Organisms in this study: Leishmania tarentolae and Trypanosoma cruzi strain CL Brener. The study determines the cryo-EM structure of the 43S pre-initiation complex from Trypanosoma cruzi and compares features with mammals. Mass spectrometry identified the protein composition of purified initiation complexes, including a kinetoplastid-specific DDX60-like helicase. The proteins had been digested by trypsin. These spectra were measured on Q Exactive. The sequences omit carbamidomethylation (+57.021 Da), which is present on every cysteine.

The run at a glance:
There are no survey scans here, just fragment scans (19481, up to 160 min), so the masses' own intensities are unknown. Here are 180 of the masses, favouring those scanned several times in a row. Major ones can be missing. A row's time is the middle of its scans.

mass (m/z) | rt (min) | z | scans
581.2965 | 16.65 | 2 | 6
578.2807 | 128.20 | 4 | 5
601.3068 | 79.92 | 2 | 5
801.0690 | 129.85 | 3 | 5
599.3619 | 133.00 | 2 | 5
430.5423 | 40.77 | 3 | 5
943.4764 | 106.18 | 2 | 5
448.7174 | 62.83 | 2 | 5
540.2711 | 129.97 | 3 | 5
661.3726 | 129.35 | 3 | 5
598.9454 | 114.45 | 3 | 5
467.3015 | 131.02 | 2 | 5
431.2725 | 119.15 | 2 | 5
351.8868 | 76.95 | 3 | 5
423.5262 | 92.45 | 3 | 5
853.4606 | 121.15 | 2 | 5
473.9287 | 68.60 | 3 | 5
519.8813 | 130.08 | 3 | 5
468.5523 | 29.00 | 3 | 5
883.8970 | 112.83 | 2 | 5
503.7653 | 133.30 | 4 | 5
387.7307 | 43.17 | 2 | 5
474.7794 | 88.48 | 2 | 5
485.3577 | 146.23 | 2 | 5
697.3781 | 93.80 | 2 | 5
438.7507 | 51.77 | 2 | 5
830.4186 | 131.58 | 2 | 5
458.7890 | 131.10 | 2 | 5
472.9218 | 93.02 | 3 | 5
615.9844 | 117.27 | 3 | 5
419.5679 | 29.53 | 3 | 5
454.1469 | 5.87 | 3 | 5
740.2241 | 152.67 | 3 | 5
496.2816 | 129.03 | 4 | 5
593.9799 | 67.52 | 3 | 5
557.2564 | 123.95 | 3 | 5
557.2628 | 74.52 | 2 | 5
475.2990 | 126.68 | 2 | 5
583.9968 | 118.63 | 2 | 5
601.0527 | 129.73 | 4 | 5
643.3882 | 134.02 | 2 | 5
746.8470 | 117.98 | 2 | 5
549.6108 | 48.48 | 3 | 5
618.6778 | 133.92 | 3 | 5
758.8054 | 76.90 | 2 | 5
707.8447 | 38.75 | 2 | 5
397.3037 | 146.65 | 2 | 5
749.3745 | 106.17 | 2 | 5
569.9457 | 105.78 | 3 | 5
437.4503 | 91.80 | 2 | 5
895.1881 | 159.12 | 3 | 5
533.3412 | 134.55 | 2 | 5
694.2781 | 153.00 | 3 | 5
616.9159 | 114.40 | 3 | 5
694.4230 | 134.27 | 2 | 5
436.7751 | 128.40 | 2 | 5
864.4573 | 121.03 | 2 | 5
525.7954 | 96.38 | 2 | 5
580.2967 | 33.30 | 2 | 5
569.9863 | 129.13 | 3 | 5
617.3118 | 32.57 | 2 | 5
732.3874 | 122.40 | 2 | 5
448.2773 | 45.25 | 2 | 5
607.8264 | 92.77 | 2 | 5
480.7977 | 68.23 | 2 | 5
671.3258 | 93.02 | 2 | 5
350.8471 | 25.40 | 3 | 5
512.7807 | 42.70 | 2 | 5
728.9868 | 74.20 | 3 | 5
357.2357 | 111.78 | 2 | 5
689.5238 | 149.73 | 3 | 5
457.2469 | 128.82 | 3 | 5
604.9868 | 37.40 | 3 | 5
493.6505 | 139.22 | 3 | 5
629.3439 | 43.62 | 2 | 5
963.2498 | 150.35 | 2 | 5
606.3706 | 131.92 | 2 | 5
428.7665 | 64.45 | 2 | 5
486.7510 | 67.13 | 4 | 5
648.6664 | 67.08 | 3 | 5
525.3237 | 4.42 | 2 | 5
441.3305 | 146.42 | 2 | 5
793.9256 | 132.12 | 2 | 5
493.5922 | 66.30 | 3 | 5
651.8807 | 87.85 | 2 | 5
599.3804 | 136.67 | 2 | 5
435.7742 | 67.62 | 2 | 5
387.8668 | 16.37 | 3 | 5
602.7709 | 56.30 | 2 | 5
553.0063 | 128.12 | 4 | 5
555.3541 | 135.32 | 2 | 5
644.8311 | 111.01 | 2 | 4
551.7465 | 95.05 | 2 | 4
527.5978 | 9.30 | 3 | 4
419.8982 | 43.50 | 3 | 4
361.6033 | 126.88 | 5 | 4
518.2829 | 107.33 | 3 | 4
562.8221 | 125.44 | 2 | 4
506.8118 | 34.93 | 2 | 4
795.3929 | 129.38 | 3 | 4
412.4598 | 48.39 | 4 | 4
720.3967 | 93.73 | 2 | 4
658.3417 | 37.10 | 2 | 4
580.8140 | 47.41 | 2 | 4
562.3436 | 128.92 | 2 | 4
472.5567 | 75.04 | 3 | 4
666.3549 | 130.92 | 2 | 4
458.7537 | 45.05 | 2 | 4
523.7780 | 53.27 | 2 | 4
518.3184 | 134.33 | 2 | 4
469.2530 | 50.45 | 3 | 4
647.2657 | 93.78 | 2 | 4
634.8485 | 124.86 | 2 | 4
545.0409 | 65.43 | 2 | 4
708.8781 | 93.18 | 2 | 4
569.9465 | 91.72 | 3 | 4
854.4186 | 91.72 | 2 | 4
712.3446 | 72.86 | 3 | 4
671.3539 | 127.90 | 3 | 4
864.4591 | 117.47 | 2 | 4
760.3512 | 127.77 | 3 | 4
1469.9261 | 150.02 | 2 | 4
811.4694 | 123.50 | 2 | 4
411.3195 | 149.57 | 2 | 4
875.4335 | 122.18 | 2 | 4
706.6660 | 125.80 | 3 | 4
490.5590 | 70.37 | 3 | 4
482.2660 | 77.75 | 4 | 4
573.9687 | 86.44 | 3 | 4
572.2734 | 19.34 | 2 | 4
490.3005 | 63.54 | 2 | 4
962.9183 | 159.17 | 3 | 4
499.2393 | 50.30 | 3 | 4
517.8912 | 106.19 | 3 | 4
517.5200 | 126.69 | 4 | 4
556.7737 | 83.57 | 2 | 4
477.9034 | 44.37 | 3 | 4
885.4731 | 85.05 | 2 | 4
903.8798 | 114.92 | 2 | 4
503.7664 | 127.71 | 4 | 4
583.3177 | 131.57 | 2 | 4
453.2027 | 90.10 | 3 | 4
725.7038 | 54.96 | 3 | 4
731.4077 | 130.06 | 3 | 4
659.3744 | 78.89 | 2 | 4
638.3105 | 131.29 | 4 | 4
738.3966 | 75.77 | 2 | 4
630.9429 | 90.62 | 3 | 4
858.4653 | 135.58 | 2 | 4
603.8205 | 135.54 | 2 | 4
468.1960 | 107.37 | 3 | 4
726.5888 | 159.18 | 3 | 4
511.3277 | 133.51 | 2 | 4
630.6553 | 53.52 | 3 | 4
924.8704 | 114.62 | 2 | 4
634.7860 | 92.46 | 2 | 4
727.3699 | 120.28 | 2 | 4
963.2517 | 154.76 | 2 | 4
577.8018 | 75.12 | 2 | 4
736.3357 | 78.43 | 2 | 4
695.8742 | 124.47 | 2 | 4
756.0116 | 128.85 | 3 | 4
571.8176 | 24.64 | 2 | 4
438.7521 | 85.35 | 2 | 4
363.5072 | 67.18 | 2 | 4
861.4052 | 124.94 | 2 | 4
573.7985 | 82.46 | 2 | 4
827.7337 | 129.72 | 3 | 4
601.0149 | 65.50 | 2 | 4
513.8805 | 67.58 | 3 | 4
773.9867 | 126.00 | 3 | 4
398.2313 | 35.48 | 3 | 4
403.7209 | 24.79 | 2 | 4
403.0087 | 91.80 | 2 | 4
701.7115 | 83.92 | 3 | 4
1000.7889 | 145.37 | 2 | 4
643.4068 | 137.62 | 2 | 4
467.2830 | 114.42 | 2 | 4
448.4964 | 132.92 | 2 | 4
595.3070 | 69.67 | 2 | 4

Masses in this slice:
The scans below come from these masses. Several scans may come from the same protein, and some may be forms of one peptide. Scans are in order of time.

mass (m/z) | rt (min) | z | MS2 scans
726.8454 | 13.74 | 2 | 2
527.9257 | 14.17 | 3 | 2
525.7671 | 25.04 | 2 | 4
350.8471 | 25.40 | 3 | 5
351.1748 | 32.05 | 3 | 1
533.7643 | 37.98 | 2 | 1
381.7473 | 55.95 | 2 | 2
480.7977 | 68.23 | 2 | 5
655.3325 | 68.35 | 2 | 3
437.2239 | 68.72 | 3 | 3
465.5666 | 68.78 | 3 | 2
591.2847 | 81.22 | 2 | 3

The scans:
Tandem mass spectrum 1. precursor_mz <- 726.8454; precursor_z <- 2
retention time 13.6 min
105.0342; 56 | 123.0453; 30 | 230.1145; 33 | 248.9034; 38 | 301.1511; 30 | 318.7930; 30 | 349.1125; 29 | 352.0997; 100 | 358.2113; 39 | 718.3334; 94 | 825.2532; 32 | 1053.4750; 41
Ranking: {"QTAVNENSHNPNK": "high, 90%"}
Protein: 40S ribosomal protein S11, putative (Tc00.1047053507837.50, Q4D4L4, Trypanosoma cruzi)
Fragment ions: parent-NH3(2+) (718.3334) | y9 (1053.4750) | y3 (358.2113) | b2 (230.1145) | b3 (301.1511)

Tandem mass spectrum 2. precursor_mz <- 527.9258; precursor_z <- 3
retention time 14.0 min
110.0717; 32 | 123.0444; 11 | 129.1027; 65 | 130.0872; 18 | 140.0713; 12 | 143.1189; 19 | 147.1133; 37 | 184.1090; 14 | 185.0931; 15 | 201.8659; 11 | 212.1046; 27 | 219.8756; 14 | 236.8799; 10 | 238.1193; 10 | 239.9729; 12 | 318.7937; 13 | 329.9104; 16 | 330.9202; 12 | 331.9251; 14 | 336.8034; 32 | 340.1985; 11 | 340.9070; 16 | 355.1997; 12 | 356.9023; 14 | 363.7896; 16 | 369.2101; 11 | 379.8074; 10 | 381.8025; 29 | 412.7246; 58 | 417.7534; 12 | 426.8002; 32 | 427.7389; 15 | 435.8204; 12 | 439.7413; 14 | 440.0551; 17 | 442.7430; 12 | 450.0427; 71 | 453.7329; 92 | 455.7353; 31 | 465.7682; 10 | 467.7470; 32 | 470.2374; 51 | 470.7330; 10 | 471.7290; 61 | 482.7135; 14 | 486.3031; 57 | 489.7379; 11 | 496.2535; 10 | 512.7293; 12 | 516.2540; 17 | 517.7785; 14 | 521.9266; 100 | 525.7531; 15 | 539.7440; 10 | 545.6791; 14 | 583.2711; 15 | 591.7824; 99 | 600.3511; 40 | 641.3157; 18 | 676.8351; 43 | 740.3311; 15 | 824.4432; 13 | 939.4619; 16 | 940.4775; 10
Ranking: {"QTAVNEN[Deamidated]SHNPNKK": "very high, 99%"}
Protein: 40S ribosomal protein S11, putative (Tc00.1047053507837.50, Q4D4L4, Trypanosoma cruzi)
Fragment ions: parent-H2O(3+) (521.9266) | y10(2+) (591.7824) | y1-H2O (129.1027) | y7(2+) (412.7246) | y4 (486.3031) | y8(2+) (470.2374) | y12(2+) (676.8351) | y5 (600.3511) | y1 (147.1133) | immonium H (110.0717) | b2-H2O (212.1046) | y11(2+) (641.3157) | y1-NH3 (130.0872) | y8 (939.4619) | b7-H2O (740.3311) | y10-NH3(2+) (583.2711) | y9-H2O(2+) (525.7531) | b9-H2O(2+) (482.7135) | y7 (824.4432) | PNK internal (340.1985) | y6(2+) (369.2101) | b5-H2O (496.2535)

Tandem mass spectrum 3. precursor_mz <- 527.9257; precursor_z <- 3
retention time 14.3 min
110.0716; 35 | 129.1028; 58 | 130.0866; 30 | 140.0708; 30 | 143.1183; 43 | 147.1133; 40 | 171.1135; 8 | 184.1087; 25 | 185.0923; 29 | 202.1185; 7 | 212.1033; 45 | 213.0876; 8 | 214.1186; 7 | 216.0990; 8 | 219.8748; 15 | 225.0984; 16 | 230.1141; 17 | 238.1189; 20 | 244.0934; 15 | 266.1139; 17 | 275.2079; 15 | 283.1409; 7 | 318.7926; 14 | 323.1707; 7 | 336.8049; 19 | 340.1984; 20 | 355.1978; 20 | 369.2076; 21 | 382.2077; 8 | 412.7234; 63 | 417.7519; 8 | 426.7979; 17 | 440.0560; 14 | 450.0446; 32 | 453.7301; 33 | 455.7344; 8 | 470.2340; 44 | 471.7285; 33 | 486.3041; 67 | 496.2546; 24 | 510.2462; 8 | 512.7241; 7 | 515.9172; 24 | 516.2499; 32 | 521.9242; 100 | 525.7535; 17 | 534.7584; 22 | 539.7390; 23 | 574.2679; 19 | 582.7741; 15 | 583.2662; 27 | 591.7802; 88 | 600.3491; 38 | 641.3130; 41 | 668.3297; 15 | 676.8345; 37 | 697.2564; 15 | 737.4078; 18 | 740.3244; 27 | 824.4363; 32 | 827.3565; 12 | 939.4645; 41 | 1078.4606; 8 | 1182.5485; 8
Same precursor as scan 2 and at about the same time. The peaks in common include that scan's y6(2+), y7, y7(2+), y8, y8(2+), y10(2+), y11(2+) and y12(2+).
Ranking: {"QTAVNEN[Deamidated]SHNPNKK": "very high, 99%"}
Protein: 40S ribosomal protein S11, putative (Tc00.1047053507837.50, Q4D4L4, Trypanosoma cruzi)
Fragment ions: parent-H2O(3+) (521.9242) | y10(2+) (591.7802) | y4 (486.3041) | y7(2+) (412.7234) | y1-H2O (129.1028) | b2-H2O (212.1033) | y8(2+) (470.2340) | AV-CO internal (143.1183) | y11(2+) (641.3130) | y8 (939.4645) | y1 (147.1133) | y5 (600.3491) | y12(2+) (676.8345) | immonium H (110.0716) | y7 (824.4363) | y1-NH3 (130.0866) | b7-H2O (740.3244) | y10-NH3(2+) (583.2662) | b5-H2O (496.2546) | b10-H2O(2+) (539.7390) | y9(2+) (534.7584) | y6(2+) (369.2076) | PNK internal (340.1984) | y6 (737.4078) | b2 (230.1141) | y9-H2O(2+) (525.7535) | SH internal (225.0984) | y10-H2O(2+) (582.7741) | y2 (275.2079) | NE internal (244.0934) | b8-H2O (827.3565) | NE-CO internal (216.0990) | b10-H2O (1078.4606) | b2-NH3 (213.0876) | y10 (1182.5485) | b4-H2O (382.2077) | AV internal (171.1135) | b3-H2O (283.1409) | a2 (202.1185) | VN internal (214.1186)

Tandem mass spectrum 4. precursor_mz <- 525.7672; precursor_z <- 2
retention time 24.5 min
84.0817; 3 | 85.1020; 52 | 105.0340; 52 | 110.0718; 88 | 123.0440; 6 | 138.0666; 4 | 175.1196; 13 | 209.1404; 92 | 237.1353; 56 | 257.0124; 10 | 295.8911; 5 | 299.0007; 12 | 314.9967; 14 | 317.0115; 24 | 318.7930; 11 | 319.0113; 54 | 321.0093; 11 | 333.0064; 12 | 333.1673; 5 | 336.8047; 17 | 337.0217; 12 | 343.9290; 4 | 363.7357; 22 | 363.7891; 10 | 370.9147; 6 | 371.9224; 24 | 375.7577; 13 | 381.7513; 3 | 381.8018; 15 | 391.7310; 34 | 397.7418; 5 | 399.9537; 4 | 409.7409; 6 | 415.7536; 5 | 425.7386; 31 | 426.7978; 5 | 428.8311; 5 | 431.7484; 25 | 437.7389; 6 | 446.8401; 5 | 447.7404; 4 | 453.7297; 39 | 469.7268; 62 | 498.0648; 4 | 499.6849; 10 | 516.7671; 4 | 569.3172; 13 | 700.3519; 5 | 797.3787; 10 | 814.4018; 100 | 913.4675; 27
Ranking: {"HVNMSGHIR": "very high, 99%"}
Protein: 40S ribosomal protein S11, putative (Tc00.1047053507837.50, Q4D4L4, Trypanosoma cruzi)
Fragment ions: y7 (814.4018) | a2 (209.1404) | immonium H (110.0718) | b2 (237.1353) | y8 (913.4675) | y5 (569.3172) | y1 (175.1196) | y7-NH3 (797.3787) | y6 (700.3519) | b3-H2O (333.1673) | parent-H2O(2+) (516.7671)

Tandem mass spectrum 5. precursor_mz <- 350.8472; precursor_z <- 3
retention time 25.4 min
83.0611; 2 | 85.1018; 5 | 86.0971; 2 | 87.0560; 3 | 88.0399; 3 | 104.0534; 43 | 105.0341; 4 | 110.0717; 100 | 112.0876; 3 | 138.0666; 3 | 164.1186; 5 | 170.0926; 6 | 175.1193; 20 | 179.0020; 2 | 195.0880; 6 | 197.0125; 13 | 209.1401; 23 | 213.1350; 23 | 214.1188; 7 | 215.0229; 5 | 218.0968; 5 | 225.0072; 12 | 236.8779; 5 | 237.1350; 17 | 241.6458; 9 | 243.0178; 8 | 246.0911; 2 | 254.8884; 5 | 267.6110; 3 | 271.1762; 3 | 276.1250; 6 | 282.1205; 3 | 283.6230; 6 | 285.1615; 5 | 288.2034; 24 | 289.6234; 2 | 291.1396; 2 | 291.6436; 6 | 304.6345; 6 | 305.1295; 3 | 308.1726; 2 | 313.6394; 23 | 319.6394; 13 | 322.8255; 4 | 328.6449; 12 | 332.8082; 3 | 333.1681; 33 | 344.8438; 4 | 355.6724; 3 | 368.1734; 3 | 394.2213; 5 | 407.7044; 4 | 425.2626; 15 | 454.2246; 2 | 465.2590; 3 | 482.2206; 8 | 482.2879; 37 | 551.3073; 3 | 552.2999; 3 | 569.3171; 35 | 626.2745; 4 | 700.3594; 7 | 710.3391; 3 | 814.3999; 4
The same neutral mass as scan 4, in a different charge state. The peaks in common include that scan's b2, y1, y5, y6 and y7.
Ranking: {"HVNMSGHIR": "very high, 99%"}
Protein: 40S ribosomal protein S11, putative (Tc00.1047053507837.50, Q4D4L4, Trypanosoma cruzi)
Fragment ions: immonium H (110.0717) | immonium M (104.0534) | y4 (482.2879) | y5 (569.3171) | b3-H2O (333.1681) | y2 (288.2034) | y3(2+) (213.1350) | a2 (209.1401) | b6(2+) (313.6394) | y1 (175.1193) | b2 (237.1350) | y3 (425.2626) | y4(2+) (241.6458) | b4 (482.2206) | VN internal (214.1188) | y6 (700.3594) | b5-H2O(2+) (276.1250) | b6-H2O(2+) (304.6345) | GH internal (195.0880) | y5(2+) (285.1615) | NM-CO internal (218.0968) | y7 (814.3999) | y7(2+) (407.7044) | b6 (626.2745) | parent-H2O(3+) (344.8438) | y5-H2O (551.3073) | immonium N (87.0560) | SGH internal (282.1205) | b6-NH3(2+) (305.1295) | immonium R-NH3 (112.0876) | y2-NH3 (271.1762) | y4-NH3 (465.2590) | a4 (454.2246) | immonium L/I (86.0971) | GHI internal (308.1726) | NM internal (246.0911)

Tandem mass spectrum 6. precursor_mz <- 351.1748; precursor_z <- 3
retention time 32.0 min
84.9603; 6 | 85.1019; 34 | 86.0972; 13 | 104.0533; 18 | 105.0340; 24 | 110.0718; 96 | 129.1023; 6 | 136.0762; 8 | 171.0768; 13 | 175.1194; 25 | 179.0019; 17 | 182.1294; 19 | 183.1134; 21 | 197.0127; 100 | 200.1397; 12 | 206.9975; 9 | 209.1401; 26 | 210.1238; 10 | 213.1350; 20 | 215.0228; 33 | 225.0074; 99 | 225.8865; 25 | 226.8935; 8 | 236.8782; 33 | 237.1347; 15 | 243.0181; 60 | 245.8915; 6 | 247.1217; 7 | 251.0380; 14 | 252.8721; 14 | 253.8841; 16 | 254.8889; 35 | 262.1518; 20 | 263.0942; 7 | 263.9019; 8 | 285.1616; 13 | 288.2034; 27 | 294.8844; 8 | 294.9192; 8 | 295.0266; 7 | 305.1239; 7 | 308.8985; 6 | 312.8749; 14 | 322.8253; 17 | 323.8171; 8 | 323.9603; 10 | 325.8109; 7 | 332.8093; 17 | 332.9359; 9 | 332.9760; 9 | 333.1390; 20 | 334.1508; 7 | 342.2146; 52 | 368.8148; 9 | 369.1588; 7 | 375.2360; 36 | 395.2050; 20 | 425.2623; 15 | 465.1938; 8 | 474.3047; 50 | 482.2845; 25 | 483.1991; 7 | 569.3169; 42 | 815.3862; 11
Relative to scan 4, this peptide measures about 0.98 Da heavier. Shared peaks include scan 4's b2, y1 and y5. Moved by the same mass: scan 4's y7 to 815.3862.
Ranking: {"HVN[Deamidated]MSGHIR": "very high, 98%"}
Protein: 40S ribosomal protein S11, putative (Tc00.1047053507837.50, Q4D4L4, Trypanosoma cruzi)
Fragment ions: immonium H (110.0718) | y5 (569.3169) | y2 (288.2034) | a2 (209.1401) | y4 (482.2845) | y1 (175.1194) | SGHI internal (395.2050) | y3(2+) (213.1350) | immonium M (104.0533) | y3 (425.2623) | b2 (237.1347) | y5(2+) (285.1616) | immonium L/I (86.0972) | y7 (815.3862) | b4-H2O (465.1938) | b6-H2O(2+) (305.1239) | b3-H2O (334.1508) | b4 (483.1991)

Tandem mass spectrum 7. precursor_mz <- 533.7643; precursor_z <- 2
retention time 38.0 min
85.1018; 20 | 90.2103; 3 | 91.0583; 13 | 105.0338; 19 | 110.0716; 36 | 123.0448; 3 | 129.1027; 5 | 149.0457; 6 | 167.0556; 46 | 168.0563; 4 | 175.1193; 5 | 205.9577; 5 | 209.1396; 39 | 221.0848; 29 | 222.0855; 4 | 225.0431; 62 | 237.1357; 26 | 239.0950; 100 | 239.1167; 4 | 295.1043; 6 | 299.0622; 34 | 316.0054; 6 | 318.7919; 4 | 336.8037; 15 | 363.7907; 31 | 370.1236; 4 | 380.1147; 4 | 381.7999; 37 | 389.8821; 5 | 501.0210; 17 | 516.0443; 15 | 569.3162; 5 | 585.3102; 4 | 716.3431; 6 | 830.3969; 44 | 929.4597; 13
Relative to scan 4, the neutral mass is about 15.99 Da heavier. The peaks in common include that scan's b2, y1 and y5. Moved by the same mass: that scan's y6 to 716.3431, y7 to 830.3969, y8 to 929.4597.
Ranking: {"HVNM[Oxidation]SGHIR": "very high, 98%"}
Protein: 40S ribosomal protein S11, putative (Tc00.1047053507837.50, Q4D4L4, Trypanosoma cruzi)
Fragment ions: y7 (830.3969) | a2 (209.1396) | immonium H (110.0716) | b2 (237.1357) | y8 (929.4597) | y6 (716.3431) | y1 (175.1193) | y5 (569.3162)

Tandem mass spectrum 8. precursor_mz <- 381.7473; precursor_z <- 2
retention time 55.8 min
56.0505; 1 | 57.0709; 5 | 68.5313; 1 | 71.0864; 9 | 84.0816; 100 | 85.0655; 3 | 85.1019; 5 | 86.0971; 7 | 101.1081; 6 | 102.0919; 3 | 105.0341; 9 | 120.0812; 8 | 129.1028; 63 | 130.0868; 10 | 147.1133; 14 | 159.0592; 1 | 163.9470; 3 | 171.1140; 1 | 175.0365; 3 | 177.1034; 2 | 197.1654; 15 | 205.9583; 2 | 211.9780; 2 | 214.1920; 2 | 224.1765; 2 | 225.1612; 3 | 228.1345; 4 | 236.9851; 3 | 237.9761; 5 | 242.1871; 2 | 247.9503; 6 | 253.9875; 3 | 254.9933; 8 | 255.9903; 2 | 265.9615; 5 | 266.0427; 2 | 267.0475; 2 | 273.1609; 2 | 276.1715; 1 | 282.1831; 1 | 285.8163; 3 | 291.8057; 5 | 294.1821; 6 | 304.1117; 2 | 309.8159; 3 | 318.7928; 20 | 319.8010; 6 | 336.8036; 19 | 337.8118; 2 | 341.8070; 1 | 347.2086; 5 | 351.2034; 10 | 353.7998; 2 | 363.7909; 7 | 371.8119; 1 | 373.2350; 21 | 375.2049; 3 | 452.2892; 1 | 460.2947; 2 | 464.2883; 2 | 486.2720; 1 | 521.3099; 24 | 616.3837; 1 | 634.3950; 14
Ranking: {"KIGLGFK": "very high, 99%"}
Protein: 40S ribosomal protein S11, putative (Tc00.1047053507837.50, Q4D4L4, Trypanosoma cruzi)
Fragment ions: immonium K-NH3 (84.0816) | y1-H2O (129.1028) | y5 (521.3099) | parent-NH3(2+) (373.2350) | y1 (147.1133) | y6 (634.3950) | y3 (351.2034) | y1-NH3 (130.0868) | immonium F (120.0812) | immonium L/I (86.0971) | a1 (101.1081) | y2 (294.1821) | GLG internal (228.1345) | GLGF internal (375.2049) | b2-NH3 (225.1612) | a2 (214.1920) | y4 (464.2883) | b2 (242.1871) | b2-H2O (224.1765) | b6 (616.3837) | b3-NH3 (282.1831) | y2-H2O (276.1715) | b5-NH3 (452.2892)

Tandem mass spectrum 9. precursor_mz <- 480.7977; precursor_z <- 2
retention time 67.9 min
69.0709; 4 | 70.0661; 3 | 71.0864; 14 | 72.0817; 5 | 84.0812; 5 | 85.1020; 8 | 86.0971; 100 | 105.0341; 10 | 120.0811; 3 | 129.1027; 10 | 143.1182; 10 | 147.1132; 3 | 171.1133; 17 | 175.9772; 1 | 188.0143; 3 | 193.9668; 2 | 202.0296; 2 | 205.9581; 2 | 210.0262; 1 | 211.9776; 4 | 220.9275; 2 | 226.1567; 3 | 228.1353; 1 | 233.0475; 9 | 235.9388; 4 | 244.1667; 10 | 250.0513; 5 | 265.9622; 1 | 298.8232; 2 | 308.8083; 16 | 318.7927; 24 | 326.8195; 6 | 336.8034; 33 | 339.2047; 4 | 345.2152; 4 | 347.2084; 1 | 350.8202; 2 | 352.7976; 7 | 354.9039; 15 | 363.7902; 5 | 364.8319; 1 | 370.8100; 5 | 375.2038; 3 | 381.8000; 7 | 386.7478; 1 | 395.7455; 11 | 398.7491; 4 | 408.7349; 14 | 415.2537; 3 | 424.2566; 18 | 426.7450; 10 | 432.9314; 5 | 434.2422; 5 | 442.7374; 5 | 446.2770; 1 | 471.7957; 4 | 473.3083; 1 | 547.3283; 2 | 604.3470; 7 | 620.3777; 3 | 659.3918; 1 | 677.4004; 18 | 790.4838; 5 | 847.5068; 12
Ranking: {"IGLGFKTPK": "very high, 99%"}
Protein: 40S ribosomal protein S11, putative (Tc00.1047053507837.50, Q4D4L4, Trypanosoma cruzi)
Fragment ions: immonium L/I (86.0971) | y6 (677.4004) | y8(2+) (424.2566) | b2 (171.1133) | y8 (847.5068) | y7(2+) (395.7455) | y1-H2O (129.1027) | a2 (143.1182) | y2 (244.1667) | immonium K-NH3 (84.0812) | y7 (790.4838) | GFKT internal (434.2422) | y3 (345.2152) | y6(2+) (339.2047) | parent-H2O(2+) (471.7957) | y1 (147.1132) | GLGF internal (375.2038) | y8-H2O(2+) (415.2537) | y5 (620.3777) | immonium P (70.0661) | immonium F (120.0811) | y2-H2O (226.1567) | y4 (473.3083) | LGFK internal (446.2770) | y6-H2O (659.3918) | GLG internal (228.1353)

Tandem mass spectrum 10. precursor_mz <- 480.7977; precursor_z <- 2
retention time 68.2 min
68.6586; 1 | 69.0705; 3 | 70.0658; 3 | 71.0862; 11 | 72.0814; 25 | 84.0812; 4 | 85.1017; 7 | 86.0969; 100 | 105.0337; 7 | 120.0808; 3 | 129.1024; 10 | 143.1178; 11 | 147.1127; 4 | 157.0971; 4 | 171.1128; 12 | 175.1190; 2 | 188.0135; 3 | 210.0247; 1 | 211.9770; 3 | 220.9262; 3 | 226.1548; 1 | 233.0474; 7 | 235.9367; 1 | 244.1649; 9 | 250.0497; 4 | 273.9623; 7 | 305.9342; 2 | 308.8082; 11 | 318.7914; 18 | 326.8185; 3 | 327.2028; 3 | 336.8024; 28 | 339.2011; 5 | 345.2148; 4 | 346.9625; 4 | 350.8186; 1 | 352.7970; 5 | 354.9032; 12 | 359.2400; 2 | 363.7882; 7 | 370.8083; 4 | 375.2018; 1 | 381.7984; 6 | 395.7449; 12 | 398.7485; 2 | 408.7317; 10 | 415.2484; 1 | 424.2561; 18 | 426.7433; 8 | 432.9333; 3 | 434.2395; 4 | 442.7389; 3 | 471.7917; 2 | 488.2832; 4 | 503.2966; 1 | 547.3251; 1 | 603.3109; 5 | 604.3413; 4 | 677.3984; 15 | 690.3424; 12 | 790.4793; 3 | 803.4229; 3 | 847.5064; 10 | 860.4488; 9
The same precursor as scan 9 and at about the same time. Shared peaks include that scan's y2, y3, y6, y6(2+), y7, y7(2+), y8 and y8(2+).
Ranking: {"IGLGFKTPK": "very high, 99%"}
Protein: 40S ribosomal protein S11, putative (Tc00.1047053507837.50, Q4D4L4, Trypanosoma cruzi)
Fragment ions: immonium L/I (86.0969) | y8(2+) (424.2561) | y6 (677.3984) | b2 (171.1128) | y7(2+) (395.7449) | a2 (143.1178) | y8 (847.5064) | y1-H2O (129.1024) | y2 (244.1649) | y6(2+) (339.2011) | y3 (345.2148) | immonium K-NH3 (84.0812) | GFKT internal (434.2395) | b5 (488.2832) | y1 (147.1127) | immonium F (120.0808) | immonium P (70.0658) | y3-H2O (327.2028) | y7 (790.4793) | parent-H2O(2+) (471.7917) | y8-H2O(2+) (415.2484) | GLGF internal (375.2018) | y2-H2O (226.1548)

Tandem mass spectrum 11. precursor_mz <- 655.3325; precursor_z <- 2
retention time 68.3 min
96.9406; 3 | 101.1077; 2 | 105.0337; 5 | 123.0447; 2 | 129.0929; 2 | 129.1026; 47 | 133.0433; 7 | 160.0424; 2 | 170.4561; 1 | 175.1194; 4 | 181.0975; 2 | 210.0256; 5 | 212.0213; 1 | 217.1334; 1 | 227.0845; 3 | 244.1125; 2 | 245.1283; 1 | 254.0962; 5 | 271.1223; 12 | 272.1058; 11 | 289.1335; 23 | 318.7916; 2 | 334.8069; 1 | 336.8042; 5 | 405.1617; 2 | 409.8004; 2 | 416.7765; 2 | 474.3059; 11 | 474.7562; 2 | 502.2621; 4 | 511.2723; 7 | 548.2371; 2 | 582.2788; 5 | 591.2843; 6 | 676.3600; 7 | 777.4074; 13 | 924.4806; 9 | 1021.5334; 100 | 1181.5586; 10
Ranking: {"KCPFTSDVSIR": "very high, 99%"}
Protein: 40S ribosomal protein S11, putative (Tc00.1047053507837.50, Q4D4L4, Trypanosoma cruzi)
Fragment ions: y9 (1021.5334) | b2 (289.1335) | y7 (777.4074) | b2-H2O (271.1223) | y4 (474.3059) | b2-NH3 (272.1058) | y10 (1181.5586) | y8 (924.4806) | y9(2+) (511.2723) | immonium C(cam) (133.0433) | y6 (676.3600) | y10(2+) (591.2843) | y10-H2O(2+) (582.2788) | y1 (175.1194) | y9-H2O(2+) (502.2621) | CPF internal (405.1617) | a1 (101.1077) | PFTSD internal (548.2371) | PF internal (245.1283) | PF-CO internal (217.1334)

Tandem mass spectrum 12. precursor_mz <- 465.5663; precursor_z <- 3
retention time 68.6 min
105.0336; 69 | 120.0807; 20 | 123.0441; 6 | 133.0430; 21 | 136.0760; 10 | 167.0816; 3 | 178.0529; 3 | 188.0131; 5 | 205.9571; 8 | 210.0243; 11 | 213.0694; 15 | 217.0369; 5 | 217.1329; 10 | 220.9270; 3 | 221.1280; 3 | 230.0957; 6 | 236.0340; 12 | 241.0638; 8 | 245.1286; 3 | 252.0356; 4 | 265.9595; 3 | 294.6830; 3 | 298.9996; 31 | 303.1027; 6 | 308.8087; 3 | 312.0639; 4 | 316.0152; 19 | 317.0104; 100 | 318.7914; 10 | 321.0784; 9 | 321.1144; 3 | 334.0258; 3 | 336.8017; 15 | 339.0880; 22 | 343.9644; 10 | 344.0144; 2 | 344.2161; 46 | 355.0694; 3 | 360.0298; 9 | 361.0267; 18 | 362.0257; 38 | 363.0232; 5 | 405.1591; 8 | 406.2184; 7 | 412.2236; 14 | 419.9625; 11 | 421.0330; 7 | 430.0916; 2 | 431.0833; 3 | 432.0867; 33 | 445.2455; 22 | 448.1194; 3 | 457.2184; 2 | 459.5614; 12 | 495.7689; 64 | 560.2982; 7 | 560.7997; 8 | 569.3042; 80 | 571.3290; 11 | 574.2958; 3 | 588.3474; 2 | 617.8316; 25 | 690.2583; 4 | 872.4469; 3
Ranking: {"CPFTSDVSIRGR": "very high, 99%"}
Protein: 40S ribosomal protein S11, putative (Tc00.1047053507837.50, Q4D4L4, Trypanosoma cruzi)
Fragment ions: y10(2+) (569.3042) | y9(2+) (495.7689) | y6(2+) (344.2161) | y11(2+) (617.8316) | y8(2+) (445.2455) | a1 (133.0430) | immonium F (120.0807) | y11(3+) (412.2236) | parent-H2O(3+) (459.5614) | y5-NH3 (571.3290) | b3 (405.1591) | y10-H2O(2+)+i (560.7997) | y10-H2O(2+) (560.2982) | a2 (230.0957) | b6-H2O (690.2583) | y5(2+) (294.6830)

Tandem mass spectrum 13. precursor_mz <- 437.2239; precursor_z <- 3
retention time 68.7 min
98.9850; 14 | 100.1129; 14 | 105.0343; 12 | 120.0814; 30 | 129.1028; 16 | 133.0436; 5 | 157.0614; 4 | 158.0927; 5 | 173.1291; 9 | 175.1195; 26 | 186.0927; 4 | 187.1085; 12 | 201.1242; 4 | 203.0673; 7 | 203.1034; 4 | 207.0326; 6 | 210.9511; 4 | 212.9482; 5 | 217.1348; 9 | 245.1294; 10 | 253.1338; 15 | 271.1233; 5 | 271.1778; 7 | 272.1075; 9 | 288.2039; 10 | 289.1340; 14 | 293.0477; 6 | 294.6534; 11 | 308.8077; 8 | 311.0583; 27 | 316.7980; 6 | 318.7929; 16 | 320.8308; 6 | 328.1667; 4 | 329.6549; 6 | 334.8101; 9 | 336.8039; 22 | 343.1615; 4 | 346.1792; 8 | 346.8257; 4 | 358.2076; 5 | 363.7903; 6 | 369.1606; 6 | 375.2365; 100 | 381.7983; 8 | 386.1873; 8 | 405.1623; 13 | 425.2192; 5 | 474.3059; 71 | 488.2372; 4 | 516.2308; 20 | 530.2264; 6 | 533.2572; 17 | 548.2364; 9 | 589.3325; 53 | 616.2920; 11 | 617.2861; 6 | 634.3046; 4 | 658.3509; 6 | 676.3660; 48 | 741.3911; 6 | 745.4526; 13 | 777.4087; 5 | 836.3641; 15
Same neutral mass as scan 11, at another charge and at about the same time. Shared peaks include scan 11's b2, y1, y4, y6 and y7.
Ranking: {"KCPFTSDVSIR": "very high, 99%"}
Protein: 40S ribosomal protein S11, putative (Tc00.1047053507837.50, Q4D4L4, Trypanosoma cruzi)
Fragment ions: y3 (375.2365) | y4 (474.3059) | y5 (589.3325) | y6 (676.3660) | immonium F (120.0814) | y1 (175.1195) | b4-NH3 (516.2308) | b4 (533.2572) | b7 (836.3641) | b2 (289.1340) | CPF internal (405.1623) | VS internal (187.1085) | b5-H2O (616.2920) | y2 (288.2039) | PF internal (245.1294) | b2-NH3 (272.1075) | SI-CO internal (173.1291) | PF-CO internal (217.1348) | PFTSD internal (548.2364) | PFT internal (346.1792) | b3 (386.1873) | SD internal (203.0673) | y2-NH3 (271.1778) | y6-H2O (658.3509) | b3-NH3 (369.1606) | y3-NH3 (358.2076) | b2-H2O (271.1233) | y1-NH3 (158.0927) | y7 (777.4087) | immonium C(cam) (133.0436) | SI internal (201.1242) | PFT-H2O internal (328.1667) | b5 (634.3046)

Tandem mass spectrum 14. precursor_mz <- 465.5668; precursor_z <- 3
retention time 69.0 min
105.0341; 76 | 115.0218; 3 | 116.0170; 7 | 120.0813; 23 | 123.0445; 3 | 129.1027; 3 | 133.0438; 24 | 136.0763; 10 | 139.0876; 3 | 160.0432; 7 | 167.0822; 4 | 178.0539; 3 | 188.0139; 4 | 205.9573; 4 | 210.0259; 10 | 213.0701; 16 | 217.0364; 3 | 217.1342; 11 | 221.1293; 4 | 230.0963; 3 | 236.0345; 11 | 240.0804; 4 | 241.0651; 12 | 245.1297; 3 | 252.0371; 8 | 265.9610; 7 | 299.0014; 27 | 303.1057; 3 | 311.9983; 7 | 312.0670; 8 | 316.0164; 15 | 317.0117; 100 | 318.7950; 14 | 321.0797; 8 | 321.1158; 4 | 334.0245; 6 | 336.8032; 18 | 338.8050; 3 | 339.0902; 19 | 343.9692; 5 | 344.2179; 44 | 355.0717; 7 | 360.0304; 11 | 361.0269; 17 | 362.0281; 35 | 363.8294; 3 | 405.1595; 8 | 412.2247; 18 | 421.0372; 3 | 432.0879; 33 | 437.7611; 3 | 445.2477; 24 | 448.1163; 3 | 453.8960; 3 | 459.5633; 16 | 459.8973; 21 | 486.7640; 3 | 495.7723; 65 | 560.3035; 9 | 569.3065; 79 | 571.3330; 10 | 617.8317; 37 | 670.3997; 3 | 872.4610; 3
The same precursor as scan 12 and at about the same time. Shared peaks include that scan's b3, y6(2+), y8(2+), y9(2+), y10(2+), y11(2+) and y11(3+).
Ranking: {"CPFTSDVSIRGR": "high, 90%"}
Protein: 40S ribosomal protein S11, putative (Tc00.1047053507837.50, Q4D4L4, Trypanosoma cruzi)
Fragment ions: y10(2+) (569.3065) | y9(2+) (495.7723) | y6(2+) (344.2179) | y11(2+) (617.8317) | a1 (133.0438) | y8(2+) (445.2477) | immonium F (120.0813) | parent-NH3(3+) (459.8973) | y11(3+) (412.2247) | parent-H2O(3+) (459.5633) | y5-NH3 (571.3330) | y10-H2O(2+) (560.3035) | b3 (405.1595) | b2-H2O (240.0804) | a2 (230.0963) | y9-H2O(2+) (486.7640) | y6-NH3 (670.3997) | y8-NH3 (872.4610)

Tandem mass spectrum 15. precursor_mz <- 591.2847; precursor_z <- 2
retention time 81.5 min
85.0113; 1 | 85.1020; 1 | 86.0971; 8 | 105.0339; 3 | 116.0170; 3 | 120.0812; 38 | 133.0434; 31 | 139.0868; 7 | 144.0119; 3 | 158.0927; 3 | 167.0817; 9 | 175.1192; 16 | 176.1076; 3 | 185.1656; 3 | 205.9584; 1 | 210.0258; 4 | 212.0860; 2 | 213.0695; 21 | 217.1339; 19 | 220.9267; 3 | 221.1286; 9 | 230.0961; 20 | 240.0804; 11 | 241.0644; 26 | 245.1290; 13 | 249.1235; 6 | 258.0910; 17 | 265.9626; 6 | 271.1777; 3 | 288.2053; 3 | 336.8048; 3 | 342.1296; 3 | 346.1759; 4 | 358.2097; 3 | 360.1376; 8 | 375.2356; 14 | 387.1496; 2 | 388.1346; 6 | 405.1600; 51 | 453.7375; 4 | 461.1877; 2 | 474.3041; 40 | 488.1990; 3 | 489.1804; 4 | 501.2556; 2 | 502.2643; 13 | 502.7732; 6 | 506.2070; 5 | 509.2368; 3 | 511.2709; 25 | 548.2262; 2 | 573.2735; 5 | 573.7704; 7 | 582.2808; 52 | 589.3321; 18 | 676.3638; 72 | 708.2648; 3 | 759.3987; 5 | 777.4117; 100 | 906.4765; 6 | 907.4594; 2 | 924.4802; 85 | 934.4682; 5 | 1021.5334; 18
Compared with scan 13, the neutral mass is about 128.10 Da lighter. The peaks in common include scan 13's y1, y2, y3, y4, y5, y6 and y7. Moved by the same mass: scan 13's b3 to 258.0910 (b2 here), b4 to 405.1600 (b3 here), b5 to 506.2070 (b4 here), b7 to 708.2648 (b6 here).
Ranking: {"CPFTSDVSIR": "very high, 99%"}
Protein: 40S ribosomal protein S11, putative (Tc00.1047053507837.50, Q4D4L4, Trypanosoma cruzi)
Fragment ions: y7 (777.4117) | y8 (924.4802) | y6 (676.3638) | parent-H2O(2+) (582.2808) | b3 (405.1600) | y4 (474.3041) | immonium F (120.0812) | a1 (133.0434) | y9(2+) (511.2709) | a2 (230.0961) | PF-CO internal (217.1339) | y9 (1021.5334) | y5 (589.3321) | b2 (258.0910) | y1 (175.1192) | y3 (375.2356) | PF internal (245.1290) | y9-H2O(2+) (502.2643) | b2-H2O (240.0804) | FT-CO internal (221.1286) | immonium L/I (86.0971) | y8-H2O (906.4765) | FT internal (249.1235) | y7-H2O (759.3987) | b4 (506.2070) | PFT internal (346.1759) | y8-H2O(2+) (453.7375) | b4-H2O (488.1990) | y3-NH3 (358.2097) | b6 (708.2648) | y1-NH3 (158.0927) | y2 (288.2053) | y2-NH3 (271.1777) | b3-H2O (387.1496) | y8-NH3 (907.4594)

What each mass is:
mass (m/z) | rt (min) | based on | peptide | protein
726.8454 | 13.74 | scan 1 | QTAVNENSHNPNK | 40S ribosomal protein S11, putative (Q4D4L4)
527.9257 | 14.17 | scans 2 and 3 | QTAVNEN[Deamidated]SHNPNKK | 40S ribosomal protein S11, putative (Q4D4L4)
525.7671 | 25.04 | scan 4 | HVNMSGHIR | 40S ribosomal protein S11, putative (Q4D4L4)
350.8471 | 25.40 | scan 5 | HVNMSGHIR | 40S ribosomal protein S11, putative (Q4D4L4)
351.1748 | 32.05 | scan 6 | HVN[Deamidated]MSGHIR | 40S ribosomal protein S11, putative (Q4D4L4)
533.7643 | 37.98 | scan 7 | HVNM[Oxidation]SGHIR | 40S ribosomal protein S11, putative (Q4D4L4)
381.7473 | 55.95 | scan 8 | KIGLGFK | 40S ribosomal protein S11, putative (Q4D4L4)
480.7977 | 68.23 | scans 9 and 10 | IGLGFKTPK | 40S ribosomal protein S11, putative (Q4D4L4)
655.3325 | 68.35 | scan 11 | KCPFTSDVSIR | 40S ribosomal protein S11, putative (Q4D4L4)
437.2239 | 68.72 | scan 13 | KCPFTSDVSIR | 40S ribosomal protein S11, putative (Q4D4L4)
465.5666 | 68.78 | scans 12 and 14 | CPFTSDVSIRGR | 40S ribosomal protein S11, putative (Q4D4L4)
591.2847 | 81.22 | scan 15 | CPFTSDVSIR | 40S ribosomal protein S11, putative (Q4D4L4)

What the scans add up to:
- Scans 1, 2, 3, 4, 5, 6, 7, 8, 9, 10, 11, 12, 13, 14 and 15: 8 peptides of 40S ribosomal protein S11, putative (Tc00.1047053507837.50, Q4D4L4, Trypanosoma cruzi). These scans cover residues 29-51, 55-64 and 75-87 of its 176 residues.